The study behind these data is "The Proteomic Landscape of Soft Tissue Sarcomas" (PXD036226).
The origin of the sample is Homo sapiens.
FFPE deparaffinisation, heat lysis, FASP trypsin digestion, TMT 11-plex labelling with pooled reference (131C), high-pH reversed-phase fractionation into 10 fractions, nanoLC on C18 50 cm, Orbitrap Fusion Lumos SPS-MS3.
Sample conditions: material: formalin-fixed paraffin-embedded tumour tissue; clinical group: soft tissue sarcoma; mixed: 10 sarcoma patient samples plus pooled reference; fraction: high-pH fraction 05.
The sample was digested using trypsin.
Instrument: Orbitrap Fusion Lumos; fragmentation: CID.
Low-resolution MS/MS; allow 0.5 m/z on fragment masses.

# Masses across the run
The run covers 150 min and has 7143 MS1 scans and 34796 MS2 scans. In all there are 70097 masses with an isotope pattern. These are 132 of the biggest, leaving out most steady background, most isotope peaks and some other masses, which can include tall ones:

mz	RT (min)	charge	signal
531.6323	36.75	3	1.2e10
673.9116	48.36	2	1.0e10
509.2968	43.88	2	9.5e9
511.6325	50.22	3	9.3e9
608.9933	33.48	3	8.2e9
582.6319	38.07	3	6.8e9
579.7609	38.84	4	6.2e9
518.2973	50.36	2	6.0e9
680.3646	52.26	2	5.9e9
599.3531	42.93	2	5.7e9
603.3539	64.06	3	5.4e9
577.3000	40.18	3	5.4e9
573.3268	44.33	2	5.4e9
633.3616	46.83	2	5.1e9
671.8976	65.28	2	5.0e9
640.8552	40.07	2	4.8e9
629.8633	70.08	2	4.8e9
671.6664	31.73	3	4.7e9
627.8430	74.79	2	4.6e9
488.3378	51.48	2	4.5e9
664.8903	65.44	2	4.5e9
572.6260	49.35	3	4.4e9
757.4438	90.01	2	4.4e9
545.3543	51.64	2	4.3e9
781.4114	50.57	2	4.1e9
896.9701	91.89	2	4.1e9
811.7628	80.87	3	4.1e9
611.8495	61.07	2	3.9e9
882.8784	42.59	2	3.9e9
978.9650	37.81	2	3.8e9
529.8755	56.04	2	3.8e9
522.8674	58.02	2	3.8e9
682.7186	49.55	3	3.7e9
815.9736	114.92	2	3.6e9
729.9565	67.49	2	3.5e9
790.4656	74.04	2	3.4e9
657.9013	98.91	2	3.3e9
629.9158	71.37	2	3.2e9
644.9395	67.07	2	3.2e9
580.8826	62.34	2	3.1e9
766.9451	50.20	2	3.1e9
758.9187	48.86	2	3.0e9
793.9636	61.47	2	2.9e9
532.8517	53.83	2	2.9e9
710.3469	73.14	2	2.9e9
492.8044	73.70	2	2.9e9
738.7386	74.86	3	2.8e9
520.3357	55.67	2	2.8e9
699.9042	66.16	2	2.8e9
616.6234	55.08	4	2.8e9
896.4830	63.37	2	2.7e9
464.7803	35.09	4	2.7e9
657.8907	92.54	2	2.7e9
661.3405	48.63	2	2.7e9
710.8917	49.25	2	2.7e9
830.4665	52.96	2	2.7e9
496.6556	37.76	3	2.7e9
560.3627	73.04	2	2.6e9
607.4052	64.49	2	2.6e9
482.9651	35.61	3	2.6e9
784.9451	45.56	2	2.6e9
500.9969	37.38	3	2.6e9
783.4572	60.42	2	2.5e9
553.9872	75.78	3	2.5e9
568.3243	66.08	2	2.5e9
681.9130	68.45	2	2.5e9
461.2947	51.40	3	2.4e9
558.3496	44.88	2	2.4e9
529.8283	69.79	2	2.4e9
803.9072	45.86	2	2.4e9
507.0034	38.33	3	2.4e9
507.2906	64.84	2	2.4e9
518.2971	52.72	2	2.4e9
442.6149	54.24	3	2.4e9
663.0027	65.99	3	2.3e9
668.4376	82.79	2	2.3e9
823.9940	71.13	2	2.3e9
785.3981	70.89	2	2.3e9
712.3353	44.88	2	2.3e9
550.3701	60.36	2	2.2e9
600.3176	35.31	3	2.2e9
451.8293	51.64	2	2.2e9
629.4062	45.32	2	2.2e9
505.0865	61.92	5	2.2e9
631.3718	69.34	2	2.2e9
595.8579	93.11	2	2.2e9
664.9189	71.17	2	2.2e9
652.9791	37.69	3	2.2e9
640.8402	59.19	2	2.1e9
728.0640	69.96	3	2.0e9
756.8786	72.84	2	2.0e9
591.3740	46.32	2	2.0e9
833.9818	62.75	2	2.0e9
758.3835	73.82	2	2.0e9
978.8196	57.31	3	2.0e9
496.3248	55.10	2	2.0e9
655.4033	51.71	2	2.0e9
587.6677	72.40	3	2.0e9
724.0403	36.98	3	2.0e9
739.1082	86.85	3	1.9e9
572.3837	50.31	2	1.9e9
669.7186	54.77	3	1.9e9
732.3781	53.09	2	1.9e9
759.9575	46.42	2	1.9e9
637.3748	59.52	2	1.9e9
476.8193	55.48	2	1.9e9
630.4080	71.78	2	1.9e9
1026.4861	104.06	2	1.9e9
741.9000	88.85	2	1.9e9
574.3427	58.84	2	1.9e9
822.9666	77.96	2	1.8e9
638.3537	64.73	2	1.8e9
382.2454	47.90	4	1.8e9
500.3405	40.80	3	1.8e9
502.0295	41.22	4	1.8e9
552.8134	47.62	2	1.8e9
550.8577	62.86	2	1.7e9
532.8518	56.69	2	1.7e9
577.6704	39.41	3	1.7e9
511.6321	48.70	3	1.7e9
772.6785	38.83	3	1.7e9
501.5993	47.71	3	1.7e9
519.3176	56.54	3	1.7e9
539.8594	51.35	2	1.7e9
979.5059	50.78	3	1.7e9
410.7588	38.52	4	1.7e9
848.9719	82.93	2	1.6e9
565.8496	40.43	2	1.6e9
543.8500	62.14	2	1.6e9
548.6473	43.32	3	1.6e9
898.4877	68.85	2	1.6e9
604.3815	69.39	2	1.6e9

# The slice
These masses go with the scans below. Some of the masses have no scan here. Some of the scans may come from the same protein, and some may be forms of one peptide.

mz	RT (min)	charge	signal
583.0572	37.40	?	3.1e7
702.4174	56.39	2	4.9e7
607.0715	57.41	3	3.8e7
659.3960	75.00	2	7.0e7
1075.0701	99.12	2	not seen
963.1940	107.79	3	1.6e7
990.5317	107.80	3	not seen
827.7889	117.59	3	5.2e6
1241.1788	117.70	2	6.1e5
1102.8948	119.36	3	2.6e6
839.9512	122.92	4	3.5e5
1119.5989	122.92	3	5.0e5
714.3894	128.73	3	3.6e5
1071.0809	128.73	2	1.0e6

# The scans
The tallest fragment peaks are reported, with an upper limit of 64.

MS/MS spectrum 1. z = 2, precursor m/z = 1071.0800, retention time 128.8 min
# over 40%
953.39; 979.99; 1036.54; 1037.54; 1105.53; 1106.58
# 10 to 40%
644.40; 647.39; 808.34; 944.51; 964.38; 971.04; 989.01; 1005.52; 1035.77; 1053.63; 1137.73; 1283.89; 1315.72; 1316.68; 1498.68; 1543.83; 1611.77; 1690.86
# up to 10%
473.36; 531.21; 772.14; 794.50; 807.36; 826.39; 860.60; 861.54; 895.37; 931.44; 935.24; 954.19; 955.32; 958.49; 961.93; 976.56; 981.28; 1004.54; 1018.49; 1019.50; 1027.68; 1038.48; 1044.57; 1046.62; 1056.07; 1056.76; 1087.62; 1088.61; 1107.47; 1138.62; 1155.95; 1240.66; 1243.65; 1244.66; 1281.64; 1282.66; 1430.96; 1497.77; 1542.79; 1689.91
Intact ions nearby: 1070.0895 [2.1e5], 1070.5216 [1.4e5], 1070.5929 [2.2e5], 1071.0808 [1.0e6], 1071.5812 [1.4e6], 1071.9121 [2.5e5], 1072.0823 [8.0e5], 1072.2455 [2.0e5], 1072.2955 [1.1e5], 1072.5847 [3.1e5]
Peptide: (tmt)-STLITDGSTPINLFNTAF - probable
Protein: Major vault protein (MVP, Q14764)
Fragment annotation:
| m/z | ion |
|---|---|
| 1105.53 | b9 |
| 1106.58 | b9 isotope |
| 1036.54 | y9 |
| 1137.73 | y10 |
| 644.40 | b4 |
| 808.34 | y7-H2O |
| 1315.72 | b11 |
| 1138.62 | y10 isotope |
| 531.21 | b3 |
| 860.60 | b6 |
| 1087.62 | b9-H2O |
| 1004.54 | b8 |
| 1542.79 | b13 |
| 1019.50 | y9-NH3 |
| 1497.77 | y14 |
| 861.54 | b6 isotope |
| 1018.49 | y9-H2O |
| 976.56 | a8 |
| 1689.91 | b14 |
| 1281.64 | y12 |
| 826.39 | y7 |

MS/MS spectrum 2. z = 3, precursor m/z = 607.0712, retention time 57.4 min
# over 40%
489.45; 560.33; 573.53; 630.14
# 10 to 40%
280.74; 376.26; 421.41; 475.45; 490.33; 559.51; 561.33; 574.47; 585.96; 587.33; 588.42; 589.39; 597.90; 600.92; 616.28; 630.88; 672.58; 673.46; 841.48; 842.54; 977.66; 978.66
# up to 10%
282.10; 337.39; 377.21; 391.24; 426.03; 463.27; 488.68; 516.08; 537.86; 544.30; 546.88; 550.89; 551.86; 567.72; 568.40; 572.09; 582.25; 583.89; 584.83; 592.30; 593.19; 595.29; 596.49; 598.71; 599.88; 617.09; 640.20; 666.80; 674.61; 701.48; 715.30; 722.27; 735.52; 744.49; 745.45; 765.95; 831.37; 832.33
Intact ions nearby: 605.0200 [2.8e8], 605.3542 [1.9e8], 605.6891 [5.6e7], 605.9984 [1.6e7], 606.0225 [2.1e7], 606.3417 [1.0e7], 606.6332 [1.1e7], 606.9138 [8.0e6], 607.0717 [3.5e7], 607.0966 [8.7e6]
Peptide: (tmt)-K(tmt)PPPVPALPSK(tmt) with an M+1 precursor - probable
Protein: E3 ubiquitin/ISG15 ligase TRIM25 (TRIM25, Q14258)
Fragment annotation:
| m/z | ion |
|---|---|
| 560.33 | y3 |
| 630.14 | b8²⁺ |
| 489.45 | b5²⁺ |
| 573.53 | b7²⁺ |
| 587.33 | b1 |
| 561.33 | y3 isotope |
| 841.48 | y6 |
| 421.41 | y6²⁺ |
| 616.28 | y10²⁺ |
| 977.66 | b5 |
| 978.66 | b5 isotope |
| 588.42 | b1 isotope |
| 673.46 | y4 |
| 376.26 | y1 |
| 842.54 | y6 isotope |
| 600.92 | parent-H2O³⁺ |
| 280.74 | y3²⁺ |
| 559.51 | a1 or y9-NH3²⁺ |
| 463.27 | y2 |
| 391.24 | b3²⁺ |
| 674.61 | y4 isotope |
| 537.86 | b6²⁺ |
| 377.21 | y1 isotope |
| 744.49 | y5 |

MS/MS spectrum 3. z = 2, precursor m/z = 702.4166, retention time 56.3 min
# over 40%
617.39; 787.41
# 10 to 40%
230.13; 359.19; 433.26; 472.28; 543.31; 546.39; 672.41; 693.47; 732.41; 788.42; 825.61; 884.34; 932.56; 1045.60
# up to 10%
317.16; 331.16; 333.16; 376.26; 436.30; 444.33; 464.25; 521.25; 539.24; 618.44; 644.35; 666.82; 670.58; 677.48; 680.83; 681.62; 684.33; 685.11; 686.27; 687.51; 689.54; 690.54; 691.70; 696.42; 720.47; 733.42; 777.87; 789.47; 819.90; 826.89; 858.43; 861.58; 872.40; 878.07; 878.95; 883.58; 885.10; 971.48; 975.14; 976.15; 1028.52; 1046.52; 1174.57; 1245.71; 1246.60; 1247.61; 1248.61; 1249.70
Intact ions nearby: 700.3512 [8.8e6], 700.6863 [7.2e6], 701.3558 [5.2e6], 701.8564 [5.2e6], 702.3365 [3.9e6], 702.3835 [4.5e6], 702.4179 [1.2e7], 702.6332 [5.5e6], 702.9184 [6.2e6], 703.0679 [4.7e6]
Peptide: (tmt)-EIAEN(deam)ALGK(tmt) - secure
Protein: Heterogeneous nuclear ribonucleoprotein H3 (HNRNPH3, P31942)
Fragment annotation:
| m/z | ion |
|---|---|
| 617.39 | y4 |
| 787.41 | b5 |
| 672.41 | b4 |
| 732.41 | y5 |
| 693.47 | parent-H2O²⁺ |
| 433.26 | y2 |
| 543.31 | b3 |
| 932.56 | y7 |
| 472.28 | b2 |
| 359.19 | b1 |
| 788.42 | b5 isotope |
| 1045.60 | y8 |
| 546.39 | y3 |
| 971.48 | b7 |
| 618.44 | y4 isotope |
| 858.43 | b6 |
| 861.58 | y6 |
| 376.26 | y1 |
| 331.16 | a1 |
| 1046.52 | y8 isotope |
| 733.42 | y5 isotope |
| 644.35 | a4 |
| 444.33 | a2 |

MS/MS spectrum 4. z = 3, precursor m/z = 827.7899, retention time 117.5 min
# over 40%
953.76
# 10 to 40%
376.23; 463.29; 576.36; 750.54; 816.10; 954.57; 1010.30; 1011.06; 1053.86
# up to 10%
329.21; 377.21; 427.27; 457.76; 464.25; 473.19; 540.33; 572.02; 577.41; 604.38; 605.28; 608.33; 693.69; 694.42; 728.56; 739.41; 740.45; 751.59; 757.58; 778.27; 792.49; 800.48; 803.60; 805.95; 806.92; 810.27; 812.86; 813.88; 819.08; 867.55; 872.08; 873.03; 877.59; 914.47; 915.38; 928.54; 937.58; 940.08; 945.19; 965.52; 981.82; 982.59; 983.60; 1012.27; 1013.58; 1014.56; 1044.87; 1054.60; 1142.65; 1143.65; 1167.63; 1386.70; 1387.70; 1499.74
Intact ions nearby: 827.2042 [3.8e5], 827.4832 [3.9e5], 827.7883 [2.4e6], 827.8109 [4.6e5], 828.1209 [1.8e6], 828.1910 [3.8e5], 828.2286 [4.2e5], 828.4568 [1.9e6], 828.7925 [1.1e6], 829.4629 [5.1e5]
Peptide: (tmt)-VFGAPNVVEDEIDQYLSK(tmt) - secure
Protein: Nuclear protein localization protein 4 homolog (NPLOC4, Q8TAT6)
Fragment annotation:
| m/z | ion |
|---|---|
| 953.76 | b15²⁺ |
| 1010.30 | b16²⁺ |
| 1053.86 | b17²⁺ |
| 463.29 | y2 |
| 376.23 | y1 |
| 576.36 | y3 |
| 750.54 | b12²⁺ |
| 982.59 | y6 |
| 739.41 | y4 |
| 914.47 | b7 |
| 872.08 | b14²⁺ |
| 1013.58 | b8 |
| 604.38 | b4 |
| 464.25 | y2 isotope |
| 577.41 | y3 isotope |
| 1014.56 | b8 isotope |
| 740.45 | y4 isotope |
| 1142.65 | b9 |
| 983.60 | y6 isotope |
| 915.38 | b7 isotope |
| 329.21 | b1 |
| 605.28 | b4 isotope |
| 377.21 | y1 isotope |
| 1499.74 | b12 |
| 1143.65 | b9 isotope |
| 965.52 | y6-NH3 |
| 1386.70 | b11 |
| 867.55 | y5 |

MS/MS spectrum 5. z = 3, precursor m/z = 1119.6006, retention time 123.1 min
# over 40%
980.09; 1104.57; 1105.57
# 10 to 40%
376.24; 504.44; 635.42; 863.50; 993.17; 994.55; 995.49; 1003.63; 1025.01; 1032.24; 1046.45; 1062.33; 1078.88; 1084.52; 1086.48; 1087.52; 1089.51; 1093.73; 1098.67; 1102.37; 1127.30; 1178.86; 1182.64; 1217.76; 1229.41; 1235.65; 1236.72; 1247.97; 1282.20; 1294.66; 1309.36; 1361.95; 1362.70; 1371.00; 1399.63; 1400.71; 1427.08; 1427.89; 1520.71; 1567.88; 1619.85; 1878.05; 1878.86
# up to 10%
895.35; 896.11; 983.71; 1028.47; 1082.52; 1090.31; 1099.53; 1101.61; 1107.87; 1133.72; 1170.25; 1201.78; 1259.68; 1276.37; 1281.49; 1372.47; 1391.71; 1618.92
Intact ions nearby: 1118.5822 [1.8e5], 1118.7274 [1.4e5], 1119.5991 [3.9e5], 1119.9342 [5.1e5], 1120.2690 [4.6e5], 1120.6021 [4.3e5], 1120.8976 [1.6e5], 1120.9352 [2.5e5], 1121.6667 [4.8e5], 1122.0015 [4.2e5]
Peptide: (tmt)-SVADGQESTPPTPAPTSGIVGALMEVMQK(tmt) - secure
Protein: Actin nucleation-promoting factor WASL (WASL, O00401)
Fragment annotation:
| m/z | ion |
|---|---|
| 1104.57 | b9 |
| 1105.57 | b9 isotope |
| 1361.95 | b26²⁺ |
| 1399.63 | b12 |
| 635.42 | y3 |
| 1086.48 | b9-H2O |
| 1400.71 | b12 isotope |
| 1127.30 | y20²⁺ |
| 994.55 | y6 |
| 1520.71 | y28²⁺ |
| 1247.97 | b24²⁺ |
| 376.24 | y1 |
| 1235.65 | y9 |
| 863.50 | y5 |
| 1236.72 | y9 isotope |
| 1217.76 | y9-H2O |
| 504.44 | y2 |
| 995.49 | y6 isotope |
| 1078.88 | y19²⁺ |
| 1567.88 | b14 |

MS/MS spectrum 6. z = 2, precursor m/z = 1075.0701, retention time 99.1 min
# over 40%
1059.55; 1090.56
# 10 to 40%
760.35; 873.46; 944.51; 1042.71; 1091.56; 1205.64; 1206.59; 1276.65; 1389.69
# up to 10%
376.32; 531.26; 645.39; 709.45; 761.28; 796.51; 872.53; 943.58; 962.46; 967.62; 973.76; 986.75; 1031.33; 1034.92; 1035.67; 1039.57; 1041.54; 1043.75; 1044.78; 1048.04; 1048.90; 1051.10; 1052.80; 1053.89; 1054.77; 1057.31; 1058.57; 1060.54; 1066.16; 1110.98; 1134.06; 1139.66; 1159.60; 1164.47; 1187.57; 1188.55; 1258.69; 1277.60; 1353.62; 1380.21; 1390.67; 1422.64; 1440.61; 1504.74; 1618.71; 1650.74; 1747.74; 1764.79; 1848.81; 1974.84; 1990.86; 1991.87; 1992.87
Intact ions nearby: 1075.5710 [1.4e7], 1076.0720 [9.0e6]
Peptide: (tmt)-ATENDIAN(deam)FFSPLNPIR - secure
Protein: Heterogeneous nuclear ribonucleoprotein H3 (HNRNPH3, P31942)
Fragment annotation:
| m/z | ion |
|---|---|
| 1090.56 | y9 |
| 1059.55 | b8 |
| 760.35 | b5 |
| 1389.69 | y12 |
| 1205.64 | y10 |
| 944.51 | b7 |
| 1091.56 | y9 isotope |
| 1276.65 | y11 |
| 873.46 | b6 |
| 1206.59 | b9 |
| 1066.16 | parent-H2O²⁺ |
| 1060.54 | b8 isotope |
| 709.45 | y6 |
| 1440.61 | b11 |
| 943.58 | y8 |
| 1618.71 | y14 |
| 1353.62 | b10 |
| 796.51 | y7 |
| 1390.67 | y12 isotope |
| 1764.79 | b14 |
| 1848.81 | y16 |
| 1277.60 | y11 isotope |
| 1041.54 | b8-H2O |
| 1422.64 | b11-H2O |
| 531.26 | b3 |
| 1187.57 | y10-H2O |
| 761.28 | b5 isotope |
| 1504.74 | y13 |
| 645.39 | b4 |
| 1974.84 | b16 |
| 1650.74 | b13 |
| 1258.69 | y11-H2O |

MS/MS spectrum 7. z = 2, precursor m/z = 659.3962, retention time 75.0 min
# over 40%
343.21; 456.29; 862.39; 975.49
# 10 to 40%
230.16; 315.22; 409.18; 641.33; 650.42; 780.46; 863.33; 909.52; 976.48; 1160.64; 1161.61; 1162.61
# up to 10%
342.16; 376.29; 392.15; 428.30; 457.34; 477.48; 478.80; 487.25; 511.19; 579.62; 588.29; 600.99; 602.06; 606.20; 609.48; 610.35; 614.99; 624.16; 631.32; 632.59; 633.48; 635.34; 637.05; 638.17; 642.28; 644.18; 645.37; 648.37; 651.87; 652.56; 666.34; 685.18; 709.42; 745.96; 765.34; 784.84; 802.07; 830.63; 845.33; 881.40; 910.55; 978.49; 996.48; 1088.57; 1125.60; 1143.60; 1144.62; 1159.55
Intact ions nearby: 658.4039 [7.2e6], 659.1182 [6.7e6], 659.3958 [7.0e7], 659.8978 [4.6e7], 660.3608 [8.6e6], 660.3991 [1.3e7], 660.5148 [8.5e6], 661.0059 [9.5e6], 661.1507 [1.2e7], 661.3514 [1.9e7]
Peptide: (tmt)-ILPVGAESFR - secure
Protein: Gamma-enolase (ENO2, P09104)
Fragment annotation:
| m/z | ion |
|---|---|
| 862.39 | y8 |
| 975.49 | y9 |
| 456.29 | b2 |
| 343.21 | b1 |
| 909.52 | b7 |
| 650.42 | parent-H2O²⁺ |
| 409.18 | y3 |
| 315.22 | a1 |
| 863.33 | y8 isotope |
| 976.48 | y9 isotope |
| 780.46 | b6 |
| 709.42 | b5 |
| 996.48 | b8 |
| 652.56 | b4 |
| 1143.60 | b9 |
| 1125.60 | b9-H2O |
| 428.30 | a2 |
| 666.34 | y6 |
| 910.55 | b7 isotope |
| 765.34 | y7 |
| 648.37 | y6-H2O |
| 392.15 | y3-NH3 |
| 845.33 | y8-NH3 |
| 457.34 | b2 isotope |
| 978.49 | b8-H2O |
| 1144.62 | b9 isotope |

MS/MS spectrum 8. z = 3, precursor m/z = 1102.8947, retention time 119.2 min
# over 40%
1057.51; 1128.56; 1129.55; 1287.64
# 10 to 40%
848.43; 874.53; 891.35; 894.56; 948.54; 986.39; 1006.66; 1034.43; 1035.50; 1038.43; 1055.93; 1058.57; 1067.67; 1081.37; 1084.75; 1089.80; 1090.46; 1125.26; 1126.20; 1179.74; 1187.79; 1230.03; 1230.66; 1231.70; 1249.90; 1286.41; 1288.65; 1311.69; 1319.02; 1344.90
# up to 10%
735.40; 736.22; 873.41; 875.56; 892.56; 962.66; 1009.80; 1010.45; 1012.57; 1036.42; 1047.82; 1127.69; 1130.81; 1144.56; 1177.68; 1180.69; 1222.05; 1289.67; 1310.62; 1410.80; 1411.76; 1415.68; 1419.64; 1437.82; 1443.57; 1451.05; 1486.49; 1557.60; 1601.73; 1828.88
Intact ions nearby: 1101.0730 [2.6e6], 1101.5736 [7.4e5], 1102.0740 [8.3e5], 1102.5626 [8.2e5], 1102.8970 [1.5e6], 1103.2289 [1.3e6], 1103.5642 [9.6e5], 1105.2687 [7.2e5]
Peptide: (tmt)-QLGC(cam)GGALAAPGGAFFGEGAGPVWLSELAC(cam)R with an M+1 precursor - probable
Protein: Soluble scavenger receptor cysteine-rich domain-containing protein SSC5D (SSC5D, A1L4H1)
Fragment annotation:
| m/z | ion |
|---|---|
| 1128.56 | b10 |
| 1129.55 | b10 isotope |
| 1287.64 | y11 |
| 1057.51 | b9 |
| 1089.80 | y21²⁺ |
| 1125.26 | y22²⁺ |
| 1288.65 | y11 isotope |
| 948.54 | y17²⁺ |
| 1230.66 | y10 |
| 1058.57 | b9 isotope |
| 1286.41 | b25²⁺ |
| 1311.69 | a13 |
| 1034.43 | y8 |
| 1230.03 | b24²⁺ |
| 1231.70 | y10 isotope |
| 1038.43 | b21²⁺ |
| 848.43 | y7 |
| 986.39 | b8 |
| 873.41 | b7 |
| 1415.68 | y13 |
| 735.40 | y6 |
| 1601.73 | y15 |
| 1486.49 | b29²⁺ |
| 1127.69 | b23-H2O²⁺ |
| 1012.57 | y19²⁺ |
| 1411.76 | b14 isotope |
| 1410.80 | b14 |
| 1010.45 | b20²⁺ |

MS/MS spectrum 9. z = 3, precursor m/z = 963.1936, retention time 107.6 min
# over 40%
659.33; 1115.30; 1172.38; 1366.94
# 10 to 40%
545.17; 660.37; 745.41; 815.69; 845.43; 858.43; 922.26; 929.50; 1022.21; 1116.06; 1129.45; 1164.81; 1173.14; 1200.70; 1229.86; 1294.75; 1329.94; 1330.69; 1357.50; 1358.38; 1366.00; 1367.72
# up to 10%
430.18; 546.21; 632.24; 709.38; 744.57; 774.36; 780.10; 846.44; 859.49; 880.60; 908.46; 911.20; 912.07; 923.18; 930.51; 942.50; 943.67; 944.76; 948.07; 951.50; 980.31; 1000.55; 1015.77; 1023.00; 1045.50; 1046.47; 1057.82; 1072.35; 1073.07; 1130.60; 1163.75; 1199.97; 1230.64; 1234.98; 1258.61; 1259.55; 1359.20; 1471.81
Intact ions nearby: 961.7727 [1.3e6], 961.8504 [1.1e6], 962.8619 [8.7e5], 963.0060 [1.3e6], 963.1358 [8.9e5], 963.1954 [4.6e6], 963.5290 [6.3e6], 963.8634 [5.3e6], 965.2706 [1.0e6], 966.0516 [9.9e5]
Peptide: (tmt)-AEDSLLAAEEAAAK(tmt)AE(me)ADVASLNR - favoured
Protein: a variant or close relative of Tropomyosin alpha-1 chain (TPM1, P09493), if the peptide is right
Fragment annotation:
| m/z | ion |
|---|---|
| 1115.30 | b18²⁺ |
| 1172.38 | y21²⁺ |
| 659.33 | y6 |
| 545.17 | b3 |
| 1357.50 | b23²⁺ |
| 1022.21 | b16²⁺ |
| 815.69 | y14²⁺ |
| 660.37 | y6 isotope |
| 1164.81 | b19²⁺ |
| 1129.45 | b9 |
| 745.41 | b5 |
| 858.43 | b6 |
| 1229.86 | y22²⁺ |
| 929.50 | b7 |
| 845.43 | y8 |
| 1258.61 | b10 |
| 1015.77 | y18²⁺ |
| 980.31 | y17²⁺ |
| 930.51 | b7 isotope |
| 1057.82 | b17²⁺ |
| 632.24 | b4 |
| 1000.55 | b8 |
| 1072.35 | y19²⁺ |
| 780.10 | y13²⁺ |
| 944.76 | y16²⁺ |
| 430.18 | b2 |
| 744.57 | y12²⁺ |
| 1130.60 | b9 isotope |
| 1259.55 | b10 isotope |
| 859.49 | b6 isotope |
| 846.44 | y8 isotope |
| 1199.97 | b20²⁺ |
| 546.21 | b3 isotope |
| 1471.81 | b13 |
| 774.36 | y7 |

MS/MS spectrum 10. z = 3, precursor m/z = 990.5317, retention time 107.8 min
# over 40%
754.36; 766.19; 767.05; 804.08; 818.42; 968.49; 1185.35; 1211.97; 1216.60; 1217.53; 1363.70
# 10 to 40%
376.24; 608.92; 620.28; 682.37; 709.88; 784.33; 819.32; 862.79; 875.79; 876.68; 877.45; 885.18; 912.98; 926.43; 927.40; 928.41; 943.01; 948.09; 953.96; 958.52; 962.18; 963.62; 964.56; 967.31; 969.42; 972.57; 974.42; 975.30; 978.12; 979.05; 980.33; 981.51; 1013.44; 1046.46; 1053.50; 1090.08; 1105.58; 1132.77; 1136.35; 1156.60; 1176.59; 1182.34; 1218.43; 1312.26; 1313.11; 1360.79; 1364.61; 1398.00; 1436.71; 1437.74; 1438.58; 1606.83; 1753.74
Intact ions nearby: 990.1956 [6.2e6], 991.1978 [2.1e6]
Peptide: (tmt)-GIGMGM(ox)TVPISFAVFPNEDGSLQK(tmt) - uncertain; or (tmt)-GIGM(ox)GMTVPISFAVFPNEDGSLQK(tmt) - uncertain
Localization is not certain.
Protein: Heme-binding protein 1 (HEBP1, Q9NRV9)
Fragment annotation for the leading candidate:
| m/z | ion |
|---|---|
| 804.08 | b14²⁺ |
| 1216.60 | y9 |
| 754.36 | b13²⁺ |
| 1217.53 | y9 isotope |
| 1363.70 | y10 |
| 877.45 | b15²⁺ |
| 608.92 | y9²⁺ |
| 682.37 | y10²⁺ |
| 1437.74 | b12 isotope |
| 1436.71 | b12 |
| 376.24 | y1 |
| 974.42 | b8-H2O or b17-H2O²⁺ |
| 876.68 | y6 |
| 1090.08 | y18²⁺ |
| 709.88 | b12-H2O²⁺ |
| 1364.61 | y10 isotope |
| 926.43 | b16²⁺ |
| 1753.74 | b15 |
| 1606.83 | b14 |

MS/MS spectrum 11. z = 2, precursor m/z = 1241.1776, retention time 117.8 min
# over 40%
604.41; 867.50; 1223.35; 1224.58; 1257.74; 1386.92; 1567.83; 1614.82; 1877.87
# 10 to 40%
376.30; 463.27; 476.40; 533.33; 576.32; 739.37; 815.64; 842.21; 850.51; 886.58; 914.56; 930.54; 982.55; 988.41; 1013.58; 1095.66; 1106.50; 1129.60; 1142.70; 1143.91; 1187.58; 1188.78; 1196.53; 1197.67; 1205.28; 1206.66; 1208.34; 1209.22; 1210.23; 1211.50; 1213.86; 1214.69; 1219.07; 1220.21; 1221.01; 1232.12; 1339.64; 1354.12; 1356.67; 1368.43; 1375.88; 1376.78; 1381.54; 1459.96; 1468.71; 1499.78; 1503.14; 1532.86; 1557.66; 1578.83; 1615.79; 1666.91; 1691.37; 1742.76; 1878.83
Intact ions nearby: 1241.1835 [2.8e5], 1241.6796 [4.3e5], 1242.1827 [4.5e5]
Same neutral mass as scan 4, in a different charge state and at about the same time. The peaks in common include that scan's b9, b12, y1, y2, y3, y4, y5 and y6.
Peptide: (tmt)-VFGAPNVVEDEIDQYLSK(tmt) - secure
Protein: Nuclear protein localization protein 4 homolog (NPLOC4, Q8TAT6)
Fragment annotation:
| m/z | ion |
|---|---|
| 1877.87 | y14 |
| 1614.82 | b13 |
| 867.50 | y5 |
| 1567.83 | y11 |
| 1257.74 | b10 |
| 604.41 | b4 |
| 1468.71 | y10 |
| 1878.83 | y14 isotope |
| 914.56 | b7 |
| 576.32 | y3 |
| 1339.64 | y9 |
| 1142.70 | b9 |
| 982.55 | y6 |
| 739.37 | y4 |
| 533.33 | b3 |
| 1095.66 | y7 |
| 1615.79 | b13 isotope |
| 1013.58 | b8 |
| 476.40 | b2 |
| 1666.91 | y12 |
| 850.51 | y5-NH3 |
| 376.30 | y1 |
| 1499.78 | b12 |
| 1206.66 | y8-H2O |
| 886.58 | a7 |
| 463.27 | y2 |
| 1742.76 | b14 |
| 1232.12 | parent-H2O²⁺ |

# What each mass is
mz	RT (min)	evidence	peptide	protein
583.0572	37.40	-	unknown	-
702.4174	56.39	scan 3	(tmt)-EIAEN(deam)ALGK(tmt)	HNRNPH3
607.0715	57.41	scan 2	(tmt)-K(tmt)PPPVPALPSK(tmt) with an M+1 precursor	TRIM25
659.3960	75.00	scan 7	(tmt)-ILPVGAESFR	ENO2
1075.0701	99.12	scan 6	(tmt)-ATENDIAN(deam)FFSPLNPIR	HNRNPH3
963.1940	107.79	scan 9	(tmt)-AEDSLLAAEEAAAK(tmt)AE(me)ADVASLNR (uncertain)	a variant or close relative of TPM1, if the peptide is right
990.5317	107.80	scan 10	(tmt)-GIGMGM(ox)TVPISFAVFPNEDGSLQK(tmt) (site uncertain)	HEBP1
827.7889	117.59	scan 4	(tmt)-VFGAPNVVEDEIDQYLSK(tmt)	NPLOC4
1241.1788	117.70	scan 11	(tmt)-VFGAPNVVEDEIDQYLSK(tmt)	NPLOC4
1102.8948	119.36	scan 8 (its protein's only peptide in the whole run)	(tmt)-QLGC(cam)GGALAAPGGAFFGEGAGPVWLSELAC(cam)R with an M+1 precursor	SSC5D (rests on one peptide)
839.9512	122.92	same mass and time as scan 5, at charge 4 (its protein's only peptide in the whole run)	(tmt)-SVADGQESTPPTPAPTSGIVGALMEVMQK(tmt)	WASL (rests on one peptide)
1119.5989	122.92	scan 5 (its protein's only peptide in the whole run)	(tmt)-SVADGQESTPPTPAPTSGIVGALMEVMQK(tmt)	WASL (rests on one peptide)
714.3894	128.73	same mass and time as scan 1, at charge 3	(tmt)-STLITDGSTPINLFNTAF	MVP
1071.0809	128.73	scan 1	(tmt)-STLITDGSTPINLFNTAF	MVP

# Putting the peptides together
- Scans 3 and 6: 2 peptides of Heterogeneous nuclear ribonucleoprotein H3 (HNRNPH3, P31942). These scans cover residues 68-76 and 206-222 of its 346 residues.